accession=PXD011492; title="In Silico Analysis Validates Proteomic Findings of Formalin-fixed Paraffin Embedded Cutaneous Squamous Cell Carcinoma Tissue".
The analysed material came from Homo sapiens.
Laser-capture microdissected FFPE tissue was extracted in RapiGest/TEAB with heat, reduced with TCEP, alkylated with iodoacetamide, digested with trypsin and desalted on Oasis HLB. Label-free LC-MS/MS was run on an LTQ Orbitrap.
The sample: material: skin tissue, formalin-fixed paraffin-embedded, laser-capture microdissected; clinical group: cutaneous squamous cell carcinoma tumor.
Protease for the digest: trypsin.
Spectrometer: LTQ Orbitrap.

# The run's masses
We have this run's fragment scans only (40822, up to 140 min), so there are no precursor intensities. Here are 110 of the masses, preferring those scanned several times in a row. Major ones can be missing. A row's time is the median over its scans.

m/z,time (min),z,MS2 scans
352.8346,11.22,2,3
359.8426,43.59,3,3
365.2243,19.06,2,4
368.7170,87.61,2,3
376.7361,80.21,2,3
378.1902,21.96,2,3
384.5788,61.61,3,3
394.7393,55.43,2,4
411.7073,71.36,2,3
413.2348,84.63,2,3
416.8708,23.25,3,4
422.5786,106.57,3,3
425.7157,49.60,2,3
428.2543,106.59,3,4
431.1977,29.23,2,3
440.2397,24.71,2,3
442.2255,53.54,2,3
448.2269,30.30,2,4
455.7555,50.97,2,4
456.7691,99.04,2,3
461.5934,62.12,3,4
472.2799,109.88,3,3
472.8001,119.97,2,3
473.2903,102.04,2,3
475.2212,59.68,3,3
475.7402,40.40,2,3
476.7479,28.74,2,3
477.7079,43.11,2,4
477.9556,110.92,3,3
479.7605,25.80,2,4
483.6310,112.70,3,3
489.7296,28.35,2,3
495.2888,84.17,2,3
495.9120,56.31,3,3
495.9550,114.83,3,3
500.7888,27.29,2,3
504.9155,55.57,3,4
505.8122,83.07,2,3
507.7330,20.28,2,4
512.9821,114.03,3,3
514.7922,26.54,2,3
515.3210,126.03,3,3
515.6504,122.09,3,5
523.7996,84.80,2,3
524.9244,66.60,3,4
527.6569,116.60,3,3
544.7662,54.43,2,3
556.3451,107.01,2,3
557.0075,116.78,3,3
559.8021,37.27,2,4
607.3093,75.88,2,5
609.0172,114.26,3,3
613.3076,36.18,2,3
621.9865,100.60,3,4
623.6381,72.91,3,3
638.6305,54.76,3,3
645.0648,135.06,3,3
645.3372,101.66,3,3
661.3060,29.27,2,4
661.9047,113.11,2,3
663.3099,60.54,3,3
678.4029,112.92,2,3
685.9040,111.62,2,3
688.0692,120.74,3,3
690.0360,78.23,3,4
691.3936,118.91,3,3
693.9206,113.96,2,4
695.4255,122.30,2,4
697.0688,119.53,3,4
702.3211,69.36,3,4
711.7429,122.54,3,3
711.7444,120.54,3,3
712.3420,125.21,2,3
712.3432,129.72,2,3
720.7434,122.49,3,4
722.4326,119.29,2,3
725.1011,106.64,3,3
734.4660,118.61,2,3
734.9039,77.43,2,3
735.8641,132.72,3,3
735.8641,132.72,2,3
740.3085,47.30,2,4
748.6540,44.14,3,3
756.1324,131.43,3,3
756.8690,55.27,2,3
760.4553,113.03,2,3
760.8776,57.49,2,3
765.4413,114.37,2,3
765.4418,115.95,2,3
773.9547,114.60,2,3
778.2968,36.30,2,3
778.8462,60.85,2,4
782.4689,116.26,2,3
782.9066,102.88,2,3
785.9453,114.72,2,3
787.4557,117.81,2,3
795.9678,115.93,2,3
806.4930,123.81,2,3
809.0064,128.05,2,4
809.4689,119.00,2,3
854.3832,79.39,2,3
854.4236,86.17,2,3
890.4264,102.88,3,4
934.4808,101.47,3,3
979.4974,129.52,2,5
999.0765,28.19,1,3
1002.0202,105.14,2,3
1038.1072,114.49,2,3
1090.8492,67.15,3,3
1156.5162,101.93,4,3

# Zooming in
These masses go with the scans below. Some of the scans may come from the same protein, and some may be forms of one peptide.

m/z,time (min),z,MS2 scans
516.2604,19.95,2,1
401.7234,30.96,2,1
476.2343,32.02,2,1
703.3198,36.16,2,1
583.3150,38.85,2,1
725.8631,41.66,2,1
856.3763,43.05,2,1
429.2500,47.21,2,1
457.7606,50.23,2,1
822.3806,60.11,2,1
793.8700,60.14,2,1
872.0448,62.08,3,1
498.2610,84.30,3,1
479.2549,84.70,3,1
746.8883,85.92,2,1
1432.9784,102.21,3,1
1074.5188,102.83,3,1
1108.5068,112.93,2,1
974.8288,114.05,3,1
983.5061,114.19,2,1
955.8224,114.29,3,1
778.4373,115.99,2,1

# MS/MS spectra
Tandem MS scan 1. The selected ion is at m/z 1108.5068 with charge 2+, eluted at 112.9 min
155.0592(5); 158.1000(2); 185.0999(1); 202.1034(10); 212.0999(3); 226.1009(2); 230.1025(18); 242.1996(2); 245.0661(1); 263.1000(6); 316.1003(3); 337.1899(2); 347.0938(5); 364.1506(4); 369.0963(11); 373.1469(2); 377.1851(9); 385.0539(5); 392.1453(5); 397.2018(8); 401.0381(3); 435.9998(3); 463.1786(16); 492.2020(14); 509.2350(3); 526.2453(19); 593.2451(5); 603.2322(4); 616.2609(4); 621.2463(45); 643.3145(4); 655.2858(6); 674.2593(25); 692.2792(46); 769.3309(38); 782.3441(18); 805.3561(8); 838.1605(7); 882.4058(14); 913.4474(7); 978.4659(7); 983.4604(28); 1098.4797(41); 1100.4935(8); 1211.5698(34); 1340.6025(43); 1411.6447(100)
Candidate sequences: {"[Carbamidomethyl]-TAFDEAIAELDTLNEESYK": "75%", "another sequence or form": "25%"}
Labelled peaks:
155.0592(5) (?); 158.1000(2) (?); 185.0999(1) (?); 202.1034(10) (?); 212.0999(3) (b2-H2O); 226.1009(2) (?); 230.1025(18) (?); 242.1996(2) (?); 245.0661(1) (?); 263.1000(6) (int(FD)); 316.1003(3) (?); 337.1899(2) (?); 347.0938(5) (?); 364.1506(4) (?); 369.0963(11) (?); 373.1469(2) (?); 377.1851(9) (b3); 385.0539(5) (?); 392.1453(5) (?); 397.2018(8) (y3); 401.0381(3) (?); 435.9998(3) (?); 463.1786(16) (int(AFDE)); 492.2020(14) (b4); 509.2350(3) (?); 526.2453(19) (y4); 593.2451(5) (?); 603.2322(4) (b5-H2O); 616.2609(4) (?); 621.2463(45) (b5); 643.3145(4) (?); 655.2858(6) (y5); 674.2593(25) (b6-H2O); 692.2792(46) (b6); 769.3309(38) (y6); 782.3441(18) (?); 805.3561(8) (b7); 838.1605(7) (?); 882.4058(14) (y7); 913.4474(7) (?); 978.4659(7) (?); 983.4604(28) (y8); 1098.4797(41) (y9); 1100.4935(8) (b10-H2O); 1211.5698(34) (y10); 1340.6025(43) (y11); 1411.6447(100) (y12)

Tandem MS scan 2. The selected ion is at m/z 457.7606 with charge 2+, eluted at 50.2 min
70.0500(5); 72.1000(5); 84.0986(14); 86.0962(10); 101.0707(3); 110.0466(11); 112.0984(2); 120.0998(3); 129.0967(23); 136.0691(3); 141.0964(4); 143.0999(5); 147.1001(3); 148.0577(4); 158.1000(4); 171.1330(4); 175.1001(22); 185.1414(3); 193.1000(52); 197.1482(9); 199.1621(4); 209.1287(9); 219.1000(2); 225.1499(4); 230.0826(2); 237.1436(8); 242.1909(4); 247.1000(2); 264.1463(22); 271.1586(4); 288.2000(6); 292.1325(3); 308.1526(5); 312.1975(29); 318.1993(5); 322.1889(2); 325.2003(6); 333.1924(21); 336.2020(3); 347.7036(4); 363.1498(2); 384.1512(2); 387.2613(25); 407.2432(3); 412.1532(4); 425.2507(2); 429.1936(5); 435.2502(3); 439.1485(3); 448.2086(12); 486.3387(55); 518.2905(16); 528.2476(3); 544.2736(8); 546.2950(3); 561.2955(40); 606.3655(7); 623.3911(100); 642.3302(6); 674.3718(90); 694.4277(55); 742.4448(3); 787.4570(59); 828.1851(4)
Candidate sequences: {"[Carbamidomethyl]-YAHVVLR": "85%", "another sequence or form": "15%"}
Labelled peaks:
70.0500(5) (?); 72.1000(5) (?); 84.0986(14) (?); 86.0962(10) (immonium L/I); 101.0707(3) (?); 110.0466(11) (?); 112.0984(2) (?); 120.0998(3) (?); 129.0967(23) (?); 136.0691(3) (?); 141.0964(4) (?); 143.0999(5) (?); 147.1001(3) (?); 148.0577(4) (?); 158.1000(4) (?); 171.1330(4) (?); 175.1001(22) (?); 185.1414(3) (?); 193.1000(52) (a1); 197.1482(9) (?); 199.1621(4) (?); 209.1287(9) (?); 219.1000(2) (?); 225.1499(4) (?); 230.0826(2) (?); 237.1436(8) (?); 242.1909(4) (?); 247.1000(2) (?); 264.1463(22) (?); 271.1586(4) (?); 288.2000(6) (y2); 292.1325(3) (b2); 308.1526(5) (?); 312.1975(29) (y5^2+); 318.1993(5) (?); 322.1889(2) (?); 325.2003(6) (?); 333.1924(21) (?); 336.2020(3) (int(HVV)); 347.7036(4) (?); 363.1498(2) (?); 384.1512(2) (?); 387.2613(25) (y3); 407.2432(3) (?); 412.1532(4) (?); 425.2507(2) (?); 429.1936(5) (b3); 435.2502(3) (?); 439.1485(3) (?); 448.2086(12) (?); 486.3387(55) (y4); 518.2905(16) (?); 528.2476(3) (b4); 544.2736(8) (?); 546.2950(3) (?); 561.2955(40) (?); 606.3655(7) (y5-NH3); 623.3911(100) (y5); 642.3302(6) (?); 674.3718(90) (?); 694.4277(55) (y6); 742.4448(3) (?); 787.4570(59) (?); 828.1851(4) (?)

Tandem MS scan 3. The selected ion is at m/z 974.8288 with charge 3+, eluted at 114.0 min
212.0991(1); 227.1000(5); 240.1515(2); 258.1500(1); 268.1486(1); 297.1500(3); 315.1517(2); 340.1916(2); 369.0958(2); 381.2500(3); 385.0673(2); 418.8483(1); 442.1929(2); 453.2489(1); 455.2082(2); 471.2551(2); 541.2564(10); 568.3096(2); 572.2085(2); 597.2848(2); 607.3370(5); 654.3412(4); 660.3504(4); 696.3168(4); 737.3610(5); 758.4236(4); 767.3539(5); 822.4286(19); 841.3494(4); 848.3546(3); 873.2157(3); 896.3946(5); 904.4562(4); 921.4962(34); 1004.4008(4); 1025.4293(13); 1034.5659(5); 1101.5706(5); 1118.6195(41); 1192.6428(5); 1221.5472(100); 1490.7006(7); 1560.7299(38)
Candidate sequences: {"[Carbamidomethyl]-LPIPESQVITINPELPVEEAAEDYAK": "35%", "another sequence or form": "65%"}
Labelled peaks:
212.0991(1) (int(NP)); 227.1000(5) (int(PE)); 240.1515(2) (?); 258.1500(1) (?); 268.1486(1) (?); 297.1500(3) (?); 315.1517(2) (?); 340.1916(2) (?); 369.0958(2) (?); 381.2500(3) (b3); 385.0673(2) (?); 418.8483(1) (?); 442.1929(2) (int(PESQ)); 453.2489(1) (?); 455.2082(2) (int(PVEE)); 471.2551(2) (?); 541.2564(10) (int(PESQV)); 568.3096(2) (?); 572.2085(2) (?); 597.2848(2) (int(PVEEAA)); 607.3370(5) (b5); 654.3412(4) (int(PESQVI)); 660.3504(4) (?); 696.3168(4) (y6); 737.3610(5) (?); 758.4236(4) (?); 767.3539(5) (y7); 822.4286(19) (b7); 841.3494(4) (?); 848.3546(3) (?); 873.2157(3) (?); 896.3946(5) (y8); 904.4562(4) (b8-NH3); 921.4962(34) (b8); 1004.4008(4) (?); 1025.4293(13) (y9); 1034.5659(5) (b9); 1101.5706(5) (?); 1118.6195(41) (b10-NH3); 1192.6428(5) (?); 1221.5472(100) (y11); 1490.7006(7) (?); 1560.7299(38) (y14)

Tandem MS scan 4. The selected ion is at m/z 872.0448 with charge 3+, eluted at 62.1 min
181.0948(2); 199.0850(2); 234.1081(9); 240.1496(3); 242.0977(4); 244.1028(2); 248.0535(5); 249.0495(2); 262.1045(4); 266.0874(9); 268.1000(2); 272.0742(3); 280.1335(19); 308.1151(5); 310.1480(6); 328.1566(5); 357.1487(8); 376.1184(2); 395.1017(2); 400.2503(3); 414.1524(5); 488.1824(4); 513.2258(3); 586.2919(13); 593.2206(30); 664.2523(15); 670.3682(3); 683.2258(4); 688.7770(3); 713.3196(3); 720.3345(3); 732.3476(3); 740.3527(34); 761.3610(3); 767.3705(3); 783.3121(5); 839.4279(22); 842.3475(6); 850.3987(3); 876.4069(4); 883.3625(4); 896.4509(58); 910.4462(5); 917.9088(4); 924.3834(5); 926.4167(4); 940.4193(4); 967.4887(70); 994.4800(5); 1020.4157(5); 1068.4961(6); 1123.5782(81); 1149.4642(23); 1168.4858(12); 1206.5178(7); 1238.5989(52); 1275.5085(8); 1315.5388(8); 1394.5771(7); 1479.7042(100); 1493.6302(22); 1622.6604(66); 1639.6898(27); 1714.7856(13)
Candidate sequences: {"[Carbamidomethyl]-SYSC[Carbamidomethyl]QVTHEGSTVEKTVAPTEC[Carbamidomethyl]S": "40%", "another sequence or form": "60%"}
Labelled peaks:
181.0948(2) (?); 199.0850(2) (?); 234.1081(9) (?); 240.1496(3) (?); 242.0977(4) (?); 244.1028(2) (?); 248.0535(5) (?); 249.0495(2) (?); 262.1045(4) (?); 266.0874(9) (?); 268.1000(2) (?); 272.0742(3) (?); 280.1335(19) (a2); 308.1151(5) (?); 310.1480(6) (?); 328.1566(5) (?); 357.1487(8) (?); 376.1184(2) (?); 395.1017(2) (?); 400.2503(3) (?); 414.1524(5) (?); 488.1824(4) (int(PTEC[Carbamidomethyl])); 513.2258(3) (?); 586.2919(13) (?); 593.2206(30) (y5); 664.2523(15) (y6); 670.3682(3) (?); 683.2258(4) (?); 688.7770(3) (b12-H2O^2+); 713.3196(3) (?); 720.3345(3) (?); 732.3476(3) (?); 740.3527(34) (?); 761.3610(3) (?); 767.3705(3) (?); 783.3121(5) (?); 839.4279(22) (?); 842.3475(6) (?); 850.3987(3) (?); 876.4069(4) (?); 883.3625(4) (b7); 896.4509(58) (?); 910.4462(5) (?); 917.9088(4) (b16-NH3^2+); 924.3834(5) (?); 926.4167(4) (b16^2+); 940.4193(4) (?); 967.4887(70) (?); 994.4800(5) (?); 1020.4157(5) (b8); 1068.4961(6) (?); 1123.5782(81) (?); 1149.4642(23) (b9); 1168.4858(12) (?); 1206.5178(7) (?); 1238.5989(52) (?); 1275.5085(8) (b11-H2O); 1315.5388(8) (?); 1394.5771(7) (b12); 1479.7042(100) (?); 1493.6302(22) (b13); 1622.6604(66) (b14); 1639.6898(27) (?); 1714.7856(13) (y16-NH3)

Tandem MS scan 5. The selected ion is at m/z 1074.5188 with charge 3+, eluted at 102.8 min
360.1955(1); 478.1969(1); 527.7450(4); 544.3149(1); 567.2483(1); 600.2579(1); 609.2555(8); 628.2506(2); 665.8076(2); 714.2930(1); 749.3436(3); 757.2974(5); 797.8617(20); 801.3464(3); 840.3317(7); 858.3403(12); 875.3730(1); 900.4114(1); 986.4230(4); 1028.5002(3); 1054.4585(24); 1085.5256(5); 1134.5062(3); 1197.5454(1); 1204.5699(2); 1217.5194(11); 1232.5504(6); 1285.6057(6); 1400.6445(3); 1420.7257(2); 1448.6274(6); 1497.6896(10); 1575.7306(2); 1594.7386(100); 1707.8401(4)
Candidate sequences: {"[Carbamidomethyl]-SPEEGAETPVYLALLPPDAEGPHGQFVSEK": "35%", "another sequence or form": "65%"}
Labelled peaks:
360.1955(1) (?); 478.1969(1) (?); 527.7450(4) (?); 544.3149(1) (?); 567.2483(1) (?); 600.2579(1) (a6); 609.2555(8) (?); 628.2506(2) (b6); 665.8076(2) (?); 714.2930(1) (?); 749.3436(3) (y14^2+); 757.2974(5) (b7); 797.8617(20) (y15^2+); 801.3464(3) (?); 840.3317(7) (b8-H2O); 858.3403(12) (b8); 875.3730(1) (?); 900.4114(1) (?); 986.4230(4) (?); 1028.5002(3) (y9); 1054.4585(24) (b10); 1085.5256(5) (y10); 1134.5062(3) (?); 1197.5454(1) (y11-NH3); 1204.5699(2) (?); 1217.5194(11) (b11); 1232.5504(6) (?); 1285.6057(6) (y12); 1400.6445(3) (y13); 1420.7257(2) (?); 1448.6274(6) (?); 1497.6896(10) (y14); 1575.7306(2) (?); 1594.7386(100) (y15); 1707.8401(4) (y16)

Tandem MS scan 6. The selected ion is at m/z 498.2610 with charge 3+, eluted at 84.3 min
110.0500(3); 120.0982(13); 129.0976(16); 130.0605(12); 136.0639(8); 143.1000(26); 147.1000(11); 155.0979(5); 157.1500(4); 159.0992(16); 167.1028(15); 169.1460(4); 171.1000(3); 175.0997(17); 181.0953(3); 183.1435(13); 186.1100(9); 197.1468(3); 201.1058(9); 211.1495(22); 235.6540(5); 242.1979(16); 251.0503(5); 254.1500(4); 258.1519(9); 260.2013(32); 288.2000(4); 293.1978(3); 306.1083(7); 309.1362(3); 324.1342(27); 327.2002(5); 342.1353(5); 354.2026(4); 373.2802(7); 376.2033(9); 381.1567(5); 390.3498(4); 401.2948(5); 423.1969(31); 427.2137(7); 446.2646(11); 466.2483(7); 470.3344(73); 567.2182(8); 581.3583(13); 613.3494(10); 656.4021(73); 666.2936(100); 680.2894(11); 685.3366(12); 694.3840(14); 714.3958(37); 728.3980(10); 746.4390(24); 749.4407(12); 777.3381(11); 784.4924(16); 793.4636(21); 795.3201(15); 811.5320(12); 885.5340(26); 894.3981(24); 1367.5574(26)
Candidate sequences: {"[Carbamidomethyl]-VEHWGLDEPLLK": "60%", "VEH[Carbamidomethyl]WGLDEPLLK": "10%", "another sequence or form": "30%"}
The site of the modification is ambiguous.
Labelled peaks, taking the likeliest candidate:
110.0500(3) (?); 120.0982(13) (?); 129.0976(16) (?); 130.0605(12) (?); 136.0639(8) (?); 143.1000(26) (?); 147.1000(11) (?); 155.0979(5) (?); 157.1500(4) (?); 159.0992(16) (?); 167.1028(15) (?); 169.1460(4) (?); 171.1000(3) (?); 175.0997(17) (?); 181.0953(3) (?); 183.1435(13) (?); 186.1100(9) (?); 197.1468(3) (?); 201.1058(9) (?); 211.1495(22) (?); 235.6540(5) (?); 242.1979(16) (?); 251.0503(5) (?); 254.1500(4) (?); 258.1519(9) (?); 260.2013(32) (y2); 288.2000(4) (?); 293.1978(3) (?); 306.1083(7) (?); 309.1362(3) (?); 324.1342(27) (?); 327.2002(5) (?); 342.1353(5) (?); 354.2026(4) (?); 373.2802(7) (y3); 376.2033(9) (?); 381.1567(5) (?); 390.3498(4) (?); 401.2948(5) (?); 423.1969(31) (b3); 427.2137(7) (?); 446.2646(11) (?); 466.2483(7) (?); 470.3344(73) (y4); 567.2182(8) (?); 581.3583(13) (y5-H2O); 613.3494(10) (?); 656.4021(73) (?); 666.2936(100) (b5); 680.2894(11) (?); 685.3366(12) (?); 694.3840(14) (?); 714.3958(37) (y6); 728.3980(10) (?); 746.4390(24) (?); 749.4407(12) (?); 777.3381(11) (?); 784.4924(16) (?); 793.4636(21) (?); 795.3201(15) (?); 811.5320(12) (?); 885.5340(26) (?); 894.3981(24) (b7); 1367.5574(26) (?)

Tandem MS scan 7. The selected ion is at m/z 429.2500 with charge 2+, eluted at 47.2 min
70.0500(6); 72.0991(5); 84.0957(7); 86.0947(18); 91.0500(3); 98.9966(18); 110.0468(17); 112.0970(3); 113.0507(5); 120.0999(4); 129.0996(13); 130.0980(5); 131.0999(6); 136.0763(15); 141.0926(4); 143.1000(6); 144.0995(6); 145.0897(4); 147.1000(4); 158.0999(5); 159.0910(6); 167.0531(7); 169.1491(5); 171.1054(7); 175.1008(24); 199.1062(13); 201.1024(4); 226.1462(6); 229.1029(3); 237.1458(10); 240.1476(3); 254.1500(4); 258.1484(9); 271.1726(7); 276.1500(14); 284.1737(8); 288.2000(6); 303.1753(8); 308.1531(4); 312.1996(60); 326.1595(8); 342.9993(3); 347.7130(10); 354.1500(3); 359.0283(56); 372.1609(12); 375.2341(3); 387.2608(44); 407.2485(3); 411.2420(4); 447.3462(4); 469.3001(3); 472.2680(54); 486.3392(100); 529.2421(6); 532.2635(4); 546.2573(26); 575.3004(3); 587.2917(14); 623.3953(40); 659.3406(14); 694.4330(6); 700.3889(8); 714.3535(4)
Relative to scan 2, this peptide measures about 57.02 Da lighter. Shared peaks include scan 2's y2, y3, y4, y5, y5^2+ and y6.
Candidate sequences: {"YAHVVLR": "95%"}
Labelled peaks:
70.0500(6) (?); 72.0991(5) (?); 84.0957(7) (?); 86.0947(18) (immonium L/I); 91.0500(3) (?); 98.9966(18) (?); 110.0468(17) (?); 112.0970(3) (?); 113.0507(5) (?); 120.0999(4) (?); 129.0996(13) (?); 130.0980(5) (?); 131.0999(6) (?); 136.0763(15) (immonium Y); 141.0926(4) (?); 143.1000(6) (?); 144.0995(6) (?); 145.0897(4) (?); 147.1000(4) (?); 158.0999(5) (?); 159.0910(6) (?); 167.0531(7) (?); 169.1491(5) (?); 171.1054(7) (?); 175.1008(24) (?); 199.1062(13) (?); 201.1024(4) (?); 226.1462(6) (?); 229.1029(3) (?); 237.1458(10) (?); 240.1476(3) (?); 254.1500(4) (?); 258.1484(9) (?); 271.1726(7) (y2-NH3); 276.1500(14) (?); 284.1737(8) (?); 288.2000(6) (y2); 303.1753(8) (?); 308.1531(4) (?); 312.1996(60) (y5^2+); 326.1595(8) (?); 342.9993(3) (?); 347.7130(10) (y6^2+); 354.1500(3) (b3-H2O); 359.0283(56) (?); 372.1609(12) (b3); 375.2341(3) (?); 387.2608(44) (y3); 407.2485(3) (?); 411.2420(4) (?); 447.3462(4) (?); 469.3001(3) (?); 472.2680(54) (?); 486.3392(100) (y4); 529.2421(6) (?); 532.2635(4) (?); 546.2573(26) (?); 575.3004(3) (?); 587.2917(14) (?); 623.3953(40) (y5); 659.3406(14) (?); 694.4330(6) (y6); 700.3889(8) (?); 714.3535(4) (?)

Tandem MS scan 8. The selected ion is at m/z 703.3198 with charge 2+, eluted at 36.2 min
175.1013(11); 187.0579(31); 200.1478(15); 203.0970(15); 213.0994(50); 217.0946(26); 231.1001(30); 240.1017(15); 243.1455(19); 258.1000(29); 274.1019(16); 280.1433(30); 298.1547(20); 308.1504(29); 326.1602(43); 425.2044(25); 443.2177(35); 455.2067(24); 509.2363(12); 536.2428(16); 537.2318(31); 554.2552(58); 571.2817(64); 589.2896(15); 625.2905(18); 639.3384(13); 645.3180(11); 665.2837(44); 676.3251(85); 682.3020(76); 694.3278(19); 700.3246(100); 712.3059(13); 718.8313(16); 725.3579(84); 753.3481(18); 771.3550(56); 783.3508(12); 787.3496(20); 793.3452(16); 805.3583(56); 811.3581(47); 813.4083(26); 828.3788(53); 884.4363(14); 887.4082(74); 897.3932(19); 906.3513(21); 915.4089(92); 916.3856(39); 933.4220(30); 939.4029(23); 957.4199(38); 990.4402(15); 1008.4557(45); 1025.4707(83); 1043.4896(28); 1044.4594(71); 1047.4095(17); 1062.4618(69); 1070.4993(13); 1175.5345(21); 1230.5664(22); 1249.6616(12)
Candidate sequences: {"ETIEQEK[Carbamidomethyl]QAGES": "65%", "ETIEQEKQAGE[Carbamidomethyl]S": "5%", "another sequence or form": "30%"}
The site of the modification is ambiguous.
Labelled peaks, taking the likeliest candidate:
175.1013(11) (?); 187.0579(31) (?); 200.1478(15) (?); 203.0970(15) (?); 213.0994(50) (?); 217.0946(26) (?); 231.1001(30) (b2); 240.1017(15) (?); 243.1455(19) (?); 258.1000(29) (?); 274.1019(16) (y3-H2O); 280.1433(30) (?); 298.1547(20) (?); 308.1504(29) (?); 326.1602(43) (?); 425.2044(25) (?); 443.2177(35) (?); 455.2067(24) (b4-H2O); 509.2363(12) (?); 536.2428(16) (?); 537.2318(31) (?); 554.2552(58) (?); 571.2817(64) (int(QEK[Carbamidomethyl]Q)); 589.2896(15) (?); 625.2905(18) (?); 639.3384(13) (?); 645.3180(11) (?); 665.2837(44) (?); 676.3251(85) (y6); 682.3020(76) (?); 694.3278(19) (prec-H2O^2+); 700.3246(100) (?); 712.3059(13) (b6-H2O); 718.8313(16) (?); 725.3579(84) (?); 753.3481(18) (?); 771.3550(56) (?); 783.3508(12) (?); 787.3496(20) (y7-H2O); 793.3452(16) (?); 805.3583(56) (y7); 811.3581(47) (?); 813.4083(26) (?); 828.3788(53) (?); 884.4363(14) (?); 887.4082(74) (?); 897.3932(19) (?); 906.3513(21) (?); 915.4089(92) (y8-H2O); 916.3856(39) (y8-NH3); 933.4220(30) (y8); 939.4029(23) (?); 957.4199(38) (?); 990.4402(15) (?); 1008.4557(45) (?); 1025.4707(83) (b8-H2O); 1043.4896(28) (b8); 1044.4594(71) (y9-H2O); 1047.4095(17) (?); 1062.4618(69) (y9); 1070.4993(13) (?); 1175.5345(21) (y10); 1230.5664(22) (?); 1249.6616(12) (?)

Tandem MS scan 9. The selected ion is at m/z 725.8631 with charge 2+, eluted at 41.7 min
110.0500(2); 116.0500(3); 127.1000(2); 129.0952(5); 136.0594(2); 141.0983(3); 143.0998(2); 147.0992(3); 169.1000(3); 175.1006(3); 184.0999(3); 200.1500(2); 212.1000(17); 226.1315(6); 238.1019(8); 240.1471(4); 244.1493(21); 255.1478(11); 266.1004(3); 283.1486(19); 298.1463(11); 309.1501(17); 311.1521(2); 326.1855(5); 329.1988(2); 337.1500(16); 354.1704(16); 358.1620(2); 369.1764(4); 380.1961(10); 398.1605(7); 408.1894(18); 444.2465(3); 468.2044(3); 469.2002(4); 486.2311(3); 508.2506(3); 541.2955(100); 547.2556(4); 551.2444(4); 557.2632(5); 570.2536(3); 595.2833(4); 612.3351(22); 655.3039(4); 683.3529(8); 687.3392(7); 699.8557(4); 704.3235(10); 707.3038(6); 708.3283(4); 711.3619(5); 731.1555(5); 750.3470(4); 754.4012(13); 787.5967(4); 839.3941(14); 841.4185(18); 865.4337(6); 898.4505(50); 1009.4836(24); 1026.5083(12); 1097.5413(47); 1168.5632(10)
Candidate sequences: {"[Carbamidomethyl]-GPAAAQGSAAAPAEPK": "65%", "another sequence or form": "35%"}
Labelled peaks:
110.0500(2) (?); 116.0500(3) (?); 127.1000(2) (?); 129.0952(5) (?); 136.0594(2) (?); 141.0983(3) (?); 143.0998(2) (?); 147.0992(3) (?); 169.1000(3) (?); 175.1006(3) (?); 184.0999(3) (?); 200.1500(2) (?); 212.1000(17) (b2); 226.1315(6) (?); 238.1019(8) (?); 240.1471(4) (?); 244.1493(21) (?); 255.1478(11) (a3); 266.1004(3) (?); 283.1486(19) (?); 298.1463(11) (?); 309.1501(17) (?); 311.1521(2) (?); 326.1855(5) (?); 329.1988(2) (?); 337.1500(16) (?); 354.1704(16) (b4); 358.1620(2) (?); 369.1764(4) (?); 380.1961(10) (?); 398.1605(7) (?); 408.1894(18) (?); 444.2465(3) (y4); 468.2044(3) (?); 469.2002(4) (?); 486.2311(3) (?); 508.2506(3) (?); 541.2955(100) (y5); 547.2556(4) (?); 551.2444(4) (?); 557.2632(5) (?); 570.2536(3) (?); 595.2833(4) (?); 612.3351(22) (y6); 655.3039(4) (?); 683.3529(8) (y7); 687.3392(7) (?); 699.8557(4) (?); 704.3235(10) (?); 707.3038(6) (?); 708.3283(4) (?); 711.3619(5) (?); 731.1555(5) (?); 750.3470(4) (b9-H2O); 754.4012(13) (y8); 787.5967(4) (?); 839.3941(14) (b10); 841.4185(18) (y9); 865.4337(6) (?); 898.4505(50) (y10); 1009.4836(24) (y11-NH3); 1026.5083(12) (y11); 1097.5413(47) (y12); 1168.5632(10) (y13)

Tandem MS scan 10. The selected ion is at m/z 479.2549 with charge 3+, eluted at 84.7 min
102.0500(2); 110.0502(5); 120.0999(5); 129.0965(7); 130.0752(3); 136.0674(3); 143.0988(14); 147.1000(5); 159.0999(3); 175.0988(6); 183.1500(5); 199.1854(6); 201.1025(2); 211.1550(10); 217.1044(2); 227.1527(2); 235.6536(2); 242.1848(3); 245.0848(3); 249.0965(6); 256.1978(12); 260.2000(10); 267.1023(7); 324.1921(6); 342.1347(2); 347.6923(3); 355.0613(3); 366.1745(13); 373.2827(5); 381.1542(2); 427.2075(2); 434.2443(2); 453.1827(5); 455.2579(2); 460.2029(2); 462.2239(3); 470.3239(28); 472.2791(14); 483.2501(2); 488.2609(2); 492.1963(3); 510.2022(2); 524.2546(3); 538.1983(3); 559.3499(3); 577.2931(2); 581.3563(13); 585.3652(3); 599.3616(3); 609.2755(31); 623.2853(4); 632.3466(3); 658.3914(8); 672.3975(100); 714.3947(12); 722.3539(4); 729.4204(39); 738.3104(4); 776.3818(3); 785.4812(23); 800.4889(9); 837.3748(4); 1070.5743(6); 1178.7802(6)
Candidate sequences: {"VEHWGLDEPLLK": "99%"}
Labelled peaks:
102.0500(2) (?); 110.0502(5) (?); 120.0999(5) (?); 129.0965(7) (?); 130.0752(3) (?); 136.0674(3) (?); 143.0988(14) (?); 147.1000(5) (?); 159.0999(3) (?); 175.0988(6) (?); 183.1500(5) (?); 199.1854(6) (?); 201.1025(2) (?); 211.1550(10) (?); 217.1044(2) (?); 227.1527(2) (y4-NH3^2+); 235.6536(2) (?); 242.1848(3) (y2-H2O); 245.0848(3) (?); 249.0965(6) (?); 256.1978(12) (?); 260.2000(10) (y2); 267.1023(7) (?); 324.1921(6) (?); 342.1347(2) (?); 347.6923(3) (?); 355.0613(3) (?); 366.1745(13) (b3); 373.2827(5) (y3); 381.1542(2) (?); 427.2075(2) (?); 434.2443(2) (y8-NH3^2+); 453.1827(5) (?); 455.2579(2) (?); 460.2029(2) (?); 462.2239(3) (?); 470.3239(28) (y4); 472.2791(14) (?); 483.2501(2) (?); 488.2609(2) (?); 492.1963(3) (?); 510.2022(2) (?); 524.2546(3) (?); 538.1983(3) (?); 559.3499(3) (?); 577.2931(2) (?); 581.3563(13) (y5-H2O); 585.3652(3) (?); 599.3616(3) (y5); 609.2755(31) (b5); 623.2853(4) (?); 632.3466(3) (?); 658.3914(8) (?); 672.3975(100) (?); 714.3947(12) (y6); 722.3539(4) (b6); 729.4204(39) (?); 738.3104(4) (?); 776.3818(3) (?); 785.4812(23) (?); 800.4889(9) (?); 837.3748(4) (b7); 1070.5743(6) (y9); 1178.7802(6) (?)

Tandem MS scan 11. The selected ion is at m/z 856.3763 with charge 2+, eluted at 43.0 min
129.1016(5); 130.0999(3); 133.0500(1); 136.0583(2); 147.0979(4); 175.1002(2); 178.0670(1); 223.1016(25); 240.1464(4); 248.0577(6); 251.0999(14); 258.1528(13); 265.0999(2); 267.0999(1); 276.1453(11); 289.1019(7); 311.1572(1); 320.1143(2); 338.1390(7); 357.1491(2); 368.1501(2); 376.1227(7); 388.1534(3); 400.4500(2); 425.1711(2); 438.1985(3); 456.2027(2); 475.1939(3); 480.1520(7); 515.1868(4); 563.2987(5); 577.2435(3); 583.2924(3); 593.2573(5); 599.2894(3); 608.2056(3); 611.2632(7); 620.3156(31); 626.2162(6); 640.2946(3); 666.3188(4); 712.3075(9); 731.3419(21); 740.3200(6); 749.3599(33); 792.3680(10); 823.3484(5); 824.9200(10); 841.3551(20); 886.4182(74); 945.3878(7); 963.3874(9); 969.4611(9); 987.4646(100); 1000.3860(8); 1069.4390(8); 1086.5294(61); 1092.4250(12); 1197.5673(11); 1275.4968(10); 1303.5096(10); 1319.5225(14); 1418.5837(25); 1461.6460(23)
Candidate sequences: {"SYSC[Carbamidomethyl]QVTHEGSTVEK": "99%"}
Labelled peaks:
129.1016(5) (y1-H2O); 130.0999(3) (?); 133.0500(1) (?); 136.0583(2) (?); 147.0979(4) (?); 175.1002(2) (?); 178.0670(1) (?); 223.1016(25) (?); 240.1464(4) (?); 248.0577(6) (?); 251.0999(14) (b2); 258.1528(13) (?); 265.0999(2) (?); 267.0999(1) (?); 276.1453(11) (?); 289.1019(7) (?); 311.1572(1) (?); 320.1143(2) (?); 338.1390(7) (?); 357.1491(2) (?); 368.1501(2) (int(THE)); 376.1227(7) (int(SC[Carbamidomethyl]Q)); 388.1534(3) (?); 400.4500(2) (?); 425.1711(2) (int(THEG)); 438.1985(3) (?); 456.2027(2) (?); 475.1939(3) (int(SC[Carbamidomethyl]QV)); 480.1520(7) (b4-H2O); 515.1868(4) (?); 563.2987(5) (y5); 577.2435(3) (?); 583.2924(3) (?); 593.2573(5) (?); 599.2894(3) (y11-NH3^2+); 608.2056(3) (b5-H2O); 611.2632(7) (?); 620.3156(31) (y6); 626.2162(6) (b5); 640.2946(3) (?); 666.3188(4) (?); 712.3075(9) (?); 731.3419(21) (?); 740.3200(6) (?); 749.3599(33) (y7); 792.3680(10) (?); 823.3484(5) (?); 824.9200(10) (?); 841.3551(20) (?); 886.4182(74) (y8); 945.3878(7) (?); 963.3874(9) (b8); 969.4611(9) (y9-H2O); 987.4646(100) (y9); 1000.3860(8) (?); 1069.4390(8) (?); 1086.5294(61) (y10); 1092.4250(12) (b9); 1197.5673(11) (y11-NH3); 1275.4968(10) (?); 1303.5096(10) (?); 1319.5225(14) (b12-H2O); 1418.5837(25) (b13-H2O); 1461.6460(23) (y13)

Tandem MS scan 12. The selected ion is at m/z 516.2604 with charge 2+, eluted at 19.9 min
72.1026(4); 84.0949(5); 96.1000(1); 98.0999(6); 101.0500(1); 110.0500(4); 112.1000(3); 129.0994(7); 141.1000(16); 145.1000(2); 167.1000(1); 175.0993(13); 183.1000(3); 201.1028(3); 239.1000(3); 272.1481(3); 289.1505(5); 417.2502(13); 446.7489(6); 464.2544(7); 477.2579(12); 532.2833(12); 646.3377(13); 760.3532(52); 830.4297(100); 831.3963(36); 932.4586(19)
Candidate sequences: {"VTANNDKNR": "99%"}
Labelled peaks:
72.1026(4) (?); 84.0949(5) (?); 96.1000(1) (?); 98.0999(6) (?); 101.0500(1) (?); 110.0500(4) (?); 112.1000(3) (?); 129.0994(7) (?); 141.1000(16) (?); 145.1000(2) (?); 167.1000(1) (?); 175.0993(13) (?); 183.1000(3) (?); 201.1028(3) (?); 239.1000(3) (?); 272.1481(3) (?); 289.1505(5) (?); 417.2502(13) (y3); 446.7489(6) (?); 464.2544(7) (?); 477.2579(12) (?); 532.2833(12) (y4); 646.3377(13) (y5); 760.3532(52) (?); 830.4297(100) (?); 831.3963(36) (y7); 932.4586(19) (y8)

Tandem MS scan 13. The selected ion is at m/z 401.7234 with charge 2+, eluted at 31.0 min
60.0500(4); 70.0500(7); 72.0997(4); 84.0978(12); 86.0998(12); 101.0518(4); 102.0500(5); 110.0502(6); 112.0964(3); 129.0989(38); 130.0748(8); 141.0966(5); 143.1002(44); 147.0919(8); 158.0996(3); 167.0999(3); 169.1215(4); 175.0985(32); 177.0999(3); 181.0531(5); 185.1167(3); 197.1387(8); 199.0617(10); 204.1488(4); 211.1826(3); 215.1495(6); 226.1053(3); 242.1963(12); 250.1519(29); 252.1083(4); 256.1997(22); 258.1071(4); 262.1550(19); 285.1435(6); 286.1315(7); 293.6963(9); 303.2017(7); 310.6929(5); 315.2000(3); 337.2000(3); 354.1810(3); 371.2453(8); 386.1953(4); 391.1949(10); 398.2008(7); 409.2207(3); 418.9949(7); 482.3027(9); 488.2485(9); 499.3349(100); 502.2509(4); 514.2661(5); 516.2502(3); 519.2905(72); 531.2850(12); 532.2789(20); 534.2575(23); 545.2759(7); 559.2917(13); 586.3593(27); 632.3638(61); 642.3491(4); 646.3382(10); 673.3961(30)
Candidate sequences: {"ESSKVPR": "90%"}
Labelled peaks:
60.0500(4) (?); 70.0500(7) (?); 72.0997(4) (?); 84.0978(12) (?); 86.0998(12) (?); 101.0518(4) (?); 102.0500(5) (?); 110.0502(6) (?); 112.0964(3) (?); 129.0989(38) (?); 130.0748(8) (?); 141.0966(5) (?); 143.1002(44) (?); 147.0919(8) (?); 158.0996(3) (?); 167.0999(3) (?); 169.1215(4) (?); 175.0985(32) (?); 177.0999(3) (?); 181.0531(5) (?); 185.1167(3) (?); 197.1387(8) (?); 199.0617(10) (?); 204.1488(4) (?); 211.1826(3) (?); 215.1495(6) (?); 226.1053(3) (?); 242.1963(12) (?); 250.1519(29) (?); 252.1083(4) (?); 256.1997(22) (?); 258.1071(4) (?); 262.1550(19) (?); 285.1435(6) (?); 286.1315(7) (?); 293.6963(9) (?); 303.2017(7) (?); 310.6929(5) (?); 315.2000(3) (int(SKV)); 337.2000(3) (y6^2+); 354.1810(3) (?); 371.2453(8) (y3); 386.1953(4) (?); 391.1949(10) (?); 398.2008(7) (?); 409.2207(3) (?); 418.9949(7) (?); 482.3027(9) (y4-NH3); 488.2485(9) (?); 499.3349(100) (y4); 502.2509(4) (?); 514.2661(5) (?); 516.2502(3) (?); 519.2905(72) (?); 531.2850(12) (b5); 532.2789(20) (?); 534.2575(23) (?); 545.2759(7) (?); 559.2917(13) (?); 586.3593(27) (y5); 632.3638(61) (?); 642.3491(4) (?); 646.3382(10) (?); 673.3961(30) (y6)

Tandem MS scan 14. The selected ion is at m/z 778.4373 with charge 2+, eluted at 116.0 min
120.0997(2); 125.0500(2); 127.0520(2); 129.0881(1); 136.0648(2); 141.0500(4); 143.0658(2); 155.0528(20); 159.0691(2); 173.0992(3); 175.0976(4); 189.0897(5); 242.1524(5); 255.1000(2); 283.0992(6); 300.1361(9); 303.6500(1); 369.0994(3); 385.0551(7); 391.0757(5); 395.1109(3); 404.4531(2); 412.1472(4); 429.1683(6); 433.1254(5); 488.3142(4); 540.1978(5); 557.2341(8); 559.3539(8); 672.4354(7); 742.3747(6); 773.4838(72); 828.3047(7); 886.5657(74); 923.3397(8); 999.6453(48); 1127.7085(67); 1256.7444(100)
Candidate sequences: {"[Carbamidomethyl]-NQEQLLTLASILR": "45%", "another sequence or form": "55%"}
Labelled peaks:
120.0997(2) (?); 125.0500(2) (?); 127.0520(2) (?); 129.0881(1) (?); 136.0648(2) (?); 141.0500(4) (?); 143.0658(2) (?); 155.0528(20) (?); 159.0691(2) (?); 173.0992(3) (?); 175.0976(4) (?); 189.0897(5) (?); 242.1524(5) (?); 255.1000(2) (?); 283.0992(6) (b2-NH3); 300.1361(9) (?); 303.6500(1) (?); 369.0994(3) (?); 385.0551(7) (?); 391.0757(5) (?); 395.1109(3) (?); 404.4531(2) (?); 412.1472(4) (b3-NH3); 429.1683(6) (b3); 433.1254(5) (?); 488.3142(4) (y4); 540.1978(5) (b4-NH3); 557.2341(8) (b4); 559.3539(8) (y5); 672.4354(7) (y6); 742.3747(6) (?); 773.4838(72) (y7); 828.3047(7) (?); 886.5657(74) (y8); 923.3397(8) (?); 999.6453(48) (y9); 1127.7085(67) (y10); 1256.7444(100) (y11)

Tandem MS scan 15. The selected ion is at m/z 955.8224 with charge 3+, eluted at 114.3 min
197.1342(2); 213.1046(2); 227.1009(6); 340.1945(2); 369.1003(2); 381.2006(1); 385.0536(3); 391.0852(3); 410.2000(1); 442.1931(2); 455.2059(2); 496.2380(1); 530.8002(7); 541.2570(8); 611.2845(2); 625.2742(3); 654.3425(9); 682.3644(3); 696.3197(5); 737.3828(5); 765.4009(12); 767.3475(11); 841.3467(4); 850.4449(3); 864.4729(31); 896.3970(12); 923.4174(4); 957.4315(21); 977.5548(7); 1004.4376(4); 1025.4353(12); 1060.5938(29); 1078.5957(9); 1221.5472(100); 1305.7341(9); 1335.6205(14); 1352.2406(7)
Candidate sequences: {"LPIPESQVITINPELPVEEAAEDYAK": "90%"}
Labelled peaks:
197.1342(2) (?); 213.1046(2) (?); 227.1009(6) (int(PE)); 340.1945(2) (?); 369.1003(2) (?); 381.2006(1) (?); 385.0536(3) (?); 391.0852(3) (?); 410.2000(1) (?); 442.1931(2) (?); 455.2059(2) (int(PVEE)); 496.2380(1) (y4); 530.8002(7) (?); 541.2570(8) (int(PESQV)); 611.2845(2) (y11^2+); 625.2742(3) (y5); 654.3425(9) (int(PESQVI)); 682.3644(3) (?); 696.3197(5) (y6); 737.3828(5) (?); 765.4009(12) (b7); 767.3475(11) (y7); 841.3467(4) (?); 850.4449(3) (?); 864.4729(31) (b8); 896.3970(12) (y8); 923.4174(4) (?); 957.4315(21) (?); 977.5548(7) (b9); 1004.4376(4) (?); 1025.4353(12) (y9); 1060.5938(29) (b10-H2O); 1078.5957(9) (b10); 1221.5472(100) (y11); 1305.7341(9) (b12); 1335.6205(14) (?); 1352.2406(7) (?)

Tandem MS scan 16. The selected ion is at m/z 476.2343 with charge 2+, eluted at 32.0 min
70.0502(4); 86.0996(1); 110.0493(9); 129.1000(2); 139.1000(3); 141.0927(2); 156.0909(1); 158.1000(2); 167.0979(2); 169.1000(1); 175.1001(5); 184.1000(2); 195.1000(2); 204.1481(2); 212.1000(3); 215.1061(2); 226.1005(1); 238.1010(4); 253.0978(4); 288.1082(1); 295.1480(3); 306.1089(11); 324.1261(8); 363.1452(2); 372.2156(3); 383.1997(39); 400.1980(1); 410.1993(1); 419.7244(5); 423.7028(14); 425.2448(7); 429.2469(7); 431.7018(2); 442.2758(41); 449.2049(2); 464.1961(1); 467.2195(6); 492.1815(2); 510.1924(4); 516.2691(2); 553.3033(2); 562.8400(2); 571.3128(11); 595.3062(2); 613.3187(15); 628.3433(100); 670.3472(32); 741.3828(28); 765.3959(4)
Candidate sequences: {"ADHGEPIGR": "95%"}
Labelled peaks:
70.0502(4) (?); 86.0996(1) (?); 110.0493(9) (?); 129.1000(2) (?); 139.1000(3) (?); 141.0927(2) (?); 156.0909(1) (?); 158.1000(2) (?); 167.0979(2) (?); 169.1000(1) (?); 175.1001(5) (?); 184.1000(2) (?); 195.1000(2) (?); 204.1481(2) (?); 212.1000(3) (?); 215.1061(2) (?); 226.1005(1) (?); 238.1010(4) (?); 253.0978(4) (?); 288.1082(1) (?); 295.1480(3) (?); 306.1089(11) (?); 324.1261(8) (b3); 363.1452(2) (b4-H2O); 372.2156(3) (?); 383.1997(39) (y7^2+); 400.1980(1) (?); 410.1993(1) (?); 419.7244(5) (?); 423.7028(14) (?); 425.2448(7) (y4-NH3); 429.2469(7) (?); 431.7018(2) (y8-H2O^2+); 442.2758(41) (y4); 449.2049(2) (?); 464.1961(1) (?); 467.2195(6) (prec-H2O^2+); 492.1815(2) (b5-H2O); 510.1924(4) (b5); 516.2691(2) (?); 553.3033(2) (y5-H2O); 562.8400(2) (?); 571.3128(11) (y5); 595.3062(2) (?); 613.3187(15) (?); 628.3433(100) (y6); 670.3472(32) (?); 741.3828(28) (?); 765.3959(4) (y7)

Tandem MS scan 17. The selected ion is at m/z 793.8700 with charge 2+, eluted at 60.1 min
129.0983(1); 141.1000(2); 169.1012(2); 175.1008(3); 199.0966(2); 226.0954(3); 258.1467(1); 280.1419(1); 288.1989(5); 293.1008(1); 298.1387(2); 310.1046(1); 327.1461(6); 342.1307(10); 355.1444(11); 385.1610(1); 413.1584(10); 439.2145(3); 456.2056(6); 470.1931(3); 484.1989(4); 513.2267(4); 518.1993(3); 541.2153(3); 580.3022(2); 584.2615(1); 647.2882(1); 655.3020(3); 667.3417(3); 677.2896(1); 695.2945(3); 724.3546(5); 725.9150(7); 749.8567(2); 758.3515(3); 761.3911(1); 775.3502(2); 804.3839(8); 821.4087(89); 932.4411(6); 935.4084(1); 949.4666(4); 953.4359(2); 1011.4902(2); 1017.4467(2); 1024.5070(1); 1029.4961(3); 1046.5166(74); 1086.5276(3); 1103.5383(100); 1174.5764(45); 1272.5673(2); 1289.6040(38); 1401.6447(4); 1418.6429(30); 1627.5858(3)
Candidate sequences: {"APEDAGPQPGSYEIR": "99%"}
Labelled peaks:
129.0983(1) (?); 141.1000(2) (a2); 169.1012(2) (?); 175.1008(3) (?); 199.0966(2) (?); 226.0954(3) (?); 258.1467(1) (?); 280.1419(1) (?); 288.1989(5) (y2); 293.1008(1) (?); 298.1387(2) (b3); 310.1046(1) (?); 327.1461(6) (?); 342.1307(10) (?); 355.1444(11) (?); 385.1610(1) (?); 413.1584(10) (b4); 439.2145(3) (?); 456.2056(6) (a5); 470.1931(3) (?); 484.1989(4) (b5); 513.2267(4) (a6); 518.1993(3) (?); 541.2153(3) (b6); 580.3022(2) (y4); 584.2615(1) (?); 647.2882(1) (?); 655.3020(3) (?); 667.3417(3) (y5); 677.2896(1) (?); 695.2945(3) (?); 724.3546(5) (y6); 725.9150(7) (?); 749.8567(2) (?); 758.3515(3) (y14^2+); 761.3911(1) (?); 775.3502(2) (?); 804.3839(8) (y7-NH3); 821.4087(89) (y7); 932.4411(6) (y8-NH3); 935.4084(1) (?); 949.4666(4) (y8); 953.4359(2) (?); 1011.4902(2) (?); 1017.4467(2) (?); 1024.5070(1) (?); 1029.4961(3) (y9-NH3); 1046.5166(74) (y9); 1086.5276(3) (?); 1103.5383(100) (y10); 1174.5764(45) (y11); 1272.5673(2) (y12-NH3); 1289.6040(38) (y12); 1401.6447(4) (?); 1418.6429(30) (y13); 1627.5858(3) (?)

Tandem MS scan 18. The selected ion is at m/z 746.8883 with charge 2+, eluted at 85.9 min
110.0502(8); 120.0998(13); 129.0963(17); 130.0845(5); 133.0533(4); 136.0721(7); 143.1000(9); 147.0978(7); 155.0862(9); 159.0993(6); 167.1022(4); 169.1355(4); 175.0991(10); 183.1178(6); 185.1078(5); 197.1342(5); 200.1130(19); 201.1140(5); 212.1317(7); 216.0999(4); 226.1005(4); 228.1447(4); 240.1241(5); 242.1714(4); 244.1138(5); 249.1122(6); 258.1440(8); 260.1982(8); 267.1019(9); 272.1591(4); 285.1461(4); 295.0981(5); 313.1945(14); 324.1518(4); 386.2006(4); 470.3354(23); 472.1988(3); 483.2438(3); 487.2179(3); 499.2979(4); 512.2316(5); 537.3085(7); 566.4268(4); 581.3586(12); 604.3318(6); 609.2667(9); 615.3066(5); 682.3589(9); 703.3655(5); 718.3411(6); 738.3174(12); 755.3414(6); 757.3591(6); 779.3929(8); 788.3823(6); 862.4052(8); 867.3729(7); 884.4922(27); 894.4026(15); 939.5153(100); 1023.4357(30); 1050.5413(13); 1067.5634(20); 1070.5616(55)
Candidate sequences: no confident match

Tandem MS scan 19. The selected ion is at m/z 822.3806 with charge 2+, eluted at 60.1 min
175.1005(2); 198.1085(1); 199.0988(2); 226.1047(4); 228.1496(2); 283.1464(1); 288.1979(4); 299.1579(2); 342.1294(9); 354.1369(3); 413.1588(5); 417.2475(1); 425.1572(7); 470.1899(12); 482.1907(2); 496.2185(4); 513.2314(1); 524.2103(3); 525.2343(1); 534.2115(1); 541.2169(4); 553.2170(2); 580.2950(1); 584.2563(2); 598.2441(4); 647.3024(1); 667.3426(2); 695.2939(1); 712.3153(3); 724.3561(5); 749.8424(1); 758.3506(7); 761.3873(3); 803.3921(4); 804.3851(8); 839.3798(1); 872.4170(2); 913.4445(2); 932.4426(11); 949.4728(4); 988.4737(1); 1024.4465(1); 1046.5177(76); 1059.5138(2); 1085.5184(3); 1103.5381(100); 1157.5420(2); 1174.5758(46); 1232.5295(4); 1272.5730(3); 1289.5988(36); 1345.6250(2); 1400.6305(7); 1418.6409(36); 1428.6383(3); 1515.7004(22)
Against scan 17, this peptide measures about 57.02 Da heavier. Shared peaks include that scan's y6, y8, y9, y10, y11, y12, y13 and y14^2+. Moved by the same mass: scan 17's b4 to 470.19, b5 to 541.22, b6 to 598.24.
Candidate sequences: {"[Carbamidomethyl]-APEDAGPQPGSYEIR": "90%"}
Labelled peaks:
175.1005(2) (?); 198.1085(1) (?); 199.0988(2) (?); 226.1047(4) (?); 228.1496(2) (?); 283.1464(1) (?); 288.1979(4) (y2); 299.1579(2) (?); 342.1294(9) (int(PED)); 354.1369(3) (?); 413.1588(5) (?); 417.2475(1) (y3); 425.1572(7) (?); 470.1899(12) (b4); 482.1907(2) (?); 496.2185(4) (?); 513.2314(1) (?); 524.2103(3) (?); 525.2343(1) (?); 534.2115(1) (int(PGSYE)); 541.2169(4) (b5); 553.2170(2) (?); 580.2950(1) (y4); 584.2563(2) (?); 598.2441(4) (b6); 647.3024(1) (int(PGSYEI)); 667.3426(2) (y5); 695.2939(1) (b7); 712.3153(3) (?); 724.3561(5) (y6); 749.8424(1) (y14-NH3^2+); 758.3506(7) (y14^2+); 761.3873(3) (?); 803.3921(4) (y7-H2O); 804.3851(8) (y7-NH3); 839.3798(1) (?); 872.4170(2) (?); 913.4445(2) (?); 932.4426(11) (y8-NH3); 949.4728(4) (y8); 988.4737(1) (?); 1024.4465(1) (?); 1046.5177(76) (y9); 1059.5138(2) (?); 1085.5184(3) (y10-H2O); 1103.5381(100) (y10); 1157.5420(2) (y11-NH3); 1174.5758(46) (y11); 1232.5295(4) (?); 1272.5730(3) (y12-NH3); 1289.5988(36) (y12); 1345.6250(2) (?); 1400.6305(7) (y13-H2O); 1418.6409(36) (y13); 1428.6383(3) (?); 1515.7004(22) (y14)

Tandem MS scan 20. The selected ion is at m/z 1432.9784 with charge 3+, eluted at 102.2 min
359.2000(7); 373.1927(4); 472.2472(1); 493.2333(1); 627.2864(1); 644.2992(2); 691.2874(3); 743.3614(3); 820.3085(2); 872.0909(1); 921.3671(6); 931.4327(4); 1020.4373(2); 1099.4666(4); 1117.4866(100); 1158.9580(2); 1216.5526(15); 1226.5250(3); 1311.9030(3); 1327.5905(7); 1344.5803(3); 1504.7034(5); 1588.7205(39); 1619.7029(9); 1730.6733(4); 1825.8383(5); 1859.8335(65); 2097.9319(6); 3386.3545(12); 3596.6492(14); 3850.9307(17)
Candidate sequences: {"VEYTPYEEGLHSVDVTYDGSPVPSSPFQVPVTEGC[Carbamidomethyl]DPSR": "90%"}
Labelled peaks:
359.2000(7) (y3); 373.1927(4) (?); 472.2472(1) (?); 493.2333(1) (b4); 627.2864(1) (?); 644.2992(2) (int(PSSPFQ)); 691.2874(3) (y6); 743.3614(3) (?); 820.3085(2) (y7); 872.0909(1) (?); 921.3671(6) (y8); 931.4327(4) (?); 1020.4373(2) (y9); 1099.4666(4) (y10-H2O); 1117.4866(100) (y10); 1158.9580(2) (?); 1216.5526(15) (y11); 1226.5250(3) (?); 1311.9030(3) (?); 1327.5905(7) (y12-NH3); 1344.5803(3) (?); 1504.7034(5) (b13); 1588.7205(39) (y14); 1619.7029(9) (b14); 1730.6733(4) (?); 1825.8383(5) (?); 1859.8335(65) (y17); 2097.9319(6) (b18); 3386.3545(12) (?); 3596.6492(14) (?); 3850.9307(17) (?)

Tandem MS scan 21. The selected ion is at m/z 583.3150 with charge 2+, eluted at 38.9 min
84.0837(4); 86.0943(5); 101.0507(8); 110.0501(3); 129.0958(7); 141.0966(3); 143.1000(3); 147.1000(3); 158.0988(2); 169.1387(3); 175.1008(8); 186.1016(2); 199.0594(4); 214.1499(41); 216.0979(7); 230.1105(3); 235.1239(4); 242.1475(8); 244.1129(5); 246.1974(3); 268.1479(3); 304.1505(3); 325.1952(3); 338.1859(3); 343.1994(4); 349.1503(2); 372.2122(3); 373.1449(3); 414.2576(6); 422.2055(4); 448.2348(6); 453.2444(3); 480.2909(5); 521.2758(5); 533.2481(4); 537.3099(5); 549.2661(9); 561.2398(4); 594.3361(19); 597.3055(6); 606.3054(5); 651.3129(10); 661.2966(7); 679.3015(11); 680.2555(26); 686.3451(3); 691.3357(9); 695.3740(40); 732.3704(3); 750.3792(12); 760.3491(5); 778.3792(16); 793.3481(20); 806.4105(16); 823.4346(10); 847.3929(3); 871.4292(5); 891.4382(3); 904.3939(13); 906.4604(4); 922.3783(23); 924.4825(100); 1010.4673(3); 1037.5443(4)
Candidate sequences: {"[Carbamidomethyl]-ALTQTGGPHVK": "70%", "another sequence or form": "30%"}
Labelled peaks:
84.0837(4) (?); 86.0943(5) (immonium L/I); 101.0507(8) (?); 110.0501(3) (?); 129.0958(7) (?); 141.0966(3) (?); 143.1000(3) (?); 147.1000(3) (?); 158.0988(2) (?); 169.1387(3) (?); 175.1008(8) (?); 186.1016(2) (?); 199.0594(4) (?); 214.1499(41) (a2); 216.0979(7) (int(TGG)); 230.1105(3) (?); 235.1239(4) (?); 242.1475(8) (b2); 244.1129(5) (?); 246.1974(3) (?); 268.1479(3) (?); 304.1505(3) (?); 325.1952(3) (?); 338.1859(3) (?); 343.1994(4) (b3); 349.1503(2) (?); 372.2122(3) (?); 373.1449(3) (?); 414.2576(6) (?); 422.2055(4) (?); 448.2348(6) (?); 453.2444(3) (b4-H2O); 480.2909(5) (y4); 521.2758(5) (?); 533.2481(4) (?); 537.3099(5) (y5); 549.2661(9) (?); 561.2398(4) (?); 594.3361(19) (y6); 597.3055(6) (?); 606.3054(5) (?); 651.3129(10) (?); 661.2966(7) (?); 679.3015(11) (?); 680.2555(26) (?); 686.3451(3) (b7); 691.3357(9) (?); 695.3740(40) (y7); 732.3704(3) (?); 750.3792(12) (?); 760.3491(5) (?); 778.3792(16) (?); 793.3481(20) (?); 806.4105(16) (y8-NH3); 823.4346(10) (y8); 847.3929(3) (?); 871.4292(5) (?); 891.4382(3) (?); 904.3939(13) (?); 906.4604(4) (y9-H2O); 922.3783(23) (?); 924.4825(100) (y9); 1010.4673(3) (?); 1037.5443(4) (?)

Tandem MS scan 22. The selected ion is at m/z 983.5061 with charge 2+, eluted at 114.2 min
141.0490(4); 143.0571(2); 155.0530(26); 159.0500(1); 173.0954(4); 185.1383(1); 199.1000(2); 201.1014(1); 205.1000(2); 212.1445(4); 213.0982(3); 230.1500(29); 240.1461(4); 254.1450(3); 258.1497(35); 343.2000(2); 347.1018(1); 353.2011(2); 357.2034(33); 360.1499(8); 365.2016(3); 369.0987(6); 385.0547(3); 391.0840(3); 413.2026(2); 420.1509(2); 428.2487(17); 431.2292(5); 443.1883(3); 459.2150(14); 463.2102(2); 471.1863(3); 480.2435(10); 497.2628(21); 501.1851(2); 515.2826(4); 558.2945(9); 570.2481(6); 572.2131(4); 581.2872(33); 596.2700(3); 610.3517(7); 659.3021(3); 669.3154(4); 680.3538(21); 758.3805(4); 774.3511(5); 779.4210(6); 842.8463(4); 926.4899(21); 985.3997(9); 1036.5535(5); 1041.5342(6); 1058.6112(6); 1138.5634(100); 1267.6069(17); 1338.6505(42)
Candidate sequences: {"[Carbamidomethyl]-SLVASLAEPDFVVTDFAK": "75%", "another sequence or form": "25%"}
Labelled peaks:
141.0490(4) (?); 143.0571(2) (?); 155.0530(26) (?); 159.0500(1) (?); 173.0954(4) (?); 185.1383(1) (?); 199.1000(2) (?); 201.1014(1) (?); 205.1000(2) (?); 212.1445(4) (?); 213.0982(3) (?); 230.1500(29) (a2); 240.1461(4) (?); 254.1450(3) (?); 258.1497(35) (b2); 343.2000(2) (?); 347.1018(1) (?); 353.2011(2) (?); 357.2034(33) (?); 360.1499(8) (int(PDF)); 365.2016(3) (?); 369.0987(6) (?); 385.0547(3) (?); 391.0840(3) (?); 413.2026(2) (?); 420.1509(2) (?); 428.2487(17) (b4); 431.2292(5) (?); 443.1883(3) (?); 459.2150(14) (?); 463.2102(2) (y4-NH3); 471.1863(3) (?); 480.2435(10) (y4); 497.2628(21) (b5-H2O); 501.1851(2) (?); 515.2826(4) (b5); 558.2945(9) (?); 570.2481(6) (?); 572.2131(4) (?); 581.2872(33) (y5); 596.2700(3) (?); 610.3517(7) (b6-H2O); 659.3021(3) (?); 669.3154(4) (?); 680.3538(21) (y6); 758.3805(4) (?); 774.3511(5) (?); 779.4210(6) (y7); 842.8463(4) (?); 926.4899(21) (y8); 985.3997(9) (?); 1036.5535(5) (?); 1041.5342(6) (y9); 1058.6112(6) (?); 1138.5634(100) (y10); 1267.6069(17) (y11); 1338.6505(42) (y12)

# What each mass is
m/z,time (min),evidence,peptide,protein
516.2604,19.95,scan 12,VTANNDKNR,FLNA
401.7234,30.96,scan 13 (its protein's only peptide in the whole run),ESSKVPR,PSD3 (rests on one peptide)
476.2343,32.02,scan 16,ADHGEPIGR,HSP90AB1 (or a close relative)
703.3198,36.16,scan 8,ETIEQEK[Carbamidomethyl]QAGES (uncertain),"TMSB4X, if the peptide is right"
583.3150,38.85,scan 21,[Carbamidomethyl]-ALTQTGGPHVK (uncertain),"FLNA, if the peptide is right"
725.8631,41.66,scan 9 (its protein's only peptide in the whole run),[Carbamidomethyl]-GPAAAQGSAAAPAEPK (uncertain),"UBQLN2, if the peptide is right (rests on one peptide)"
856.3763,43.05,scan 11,SYSC[Carbamidomethyl]QVTHEGSTVEK,IGLC2 (or a close relative)
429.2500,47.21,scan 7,YAHVVLR,RPS18
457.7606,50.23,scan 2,[Carbamidomethyl]-YAHVVLR,RPS18
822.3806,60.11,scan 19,[Carbamidomethyl]-APEDAGPQPGSYEIR,HEBP2
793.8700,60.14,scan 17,APEDAGPQPGSYEIR,HEBP2
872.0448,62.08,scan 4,[Carbamidomethyl]-SYSC[Carbamidomethyl]QVTHEGSTVEKTVAPTEC[Carbamidomethyl]S (only a guess),"IGLC2 (or a close relative), if the peptide is right"
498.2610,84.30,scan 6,[Carbamidomethyl]-VEHWGLDEPLLK (uncertain),"HLA-DRA (or a close relative), if the peptide is right"
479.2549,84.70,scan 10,VEHWGLDEPLLK,HLA-DRA (or a close relative)
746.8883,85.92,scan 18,not assigned,-
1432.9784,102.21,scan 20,VEYTPYEEGLHSVDVTYDGSPVPSSPFQVPVTEGC[Carbamidomethyl]DPSR,FLNA
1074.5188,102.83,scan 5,[Carbamidomethyl]-SPEEGAETPVYLALLPPDAEGPHGQFVSEK (only a guess),"CBR1, if the peptide is right"
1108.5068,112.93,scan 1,[Carbamidomethyl]-TAFDEAIAELDTLNEESYK (uncertain),"YWHAB, if the peptide is right"
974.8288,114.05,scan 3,[Carbamidomethyl]-LPIPESQVITINPELPVEEAAEDYAK (only a guess),"PGLS, if the peptide is right"
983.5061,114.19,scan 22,[Carbamidomethyl]-SLVASLAEPDFVVTDFAK (uncertain),"UBA1, if the peptide is right"
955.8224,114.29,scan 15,LPIPESQVITINPELPVEEAAEDYAK,PGLS
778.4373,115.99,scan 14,[Carbamidomethyl]-NQEQLLTLASILR (only a guess),"HEBP2, if the peptide is right"

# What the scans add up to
- Scans 12 and 20: 2 peptides of Filamin-A (FLNA, P21333). These scans cover residues 332-340 and 1319-1357 of its 2647 residues. Scan 21 may belong here too.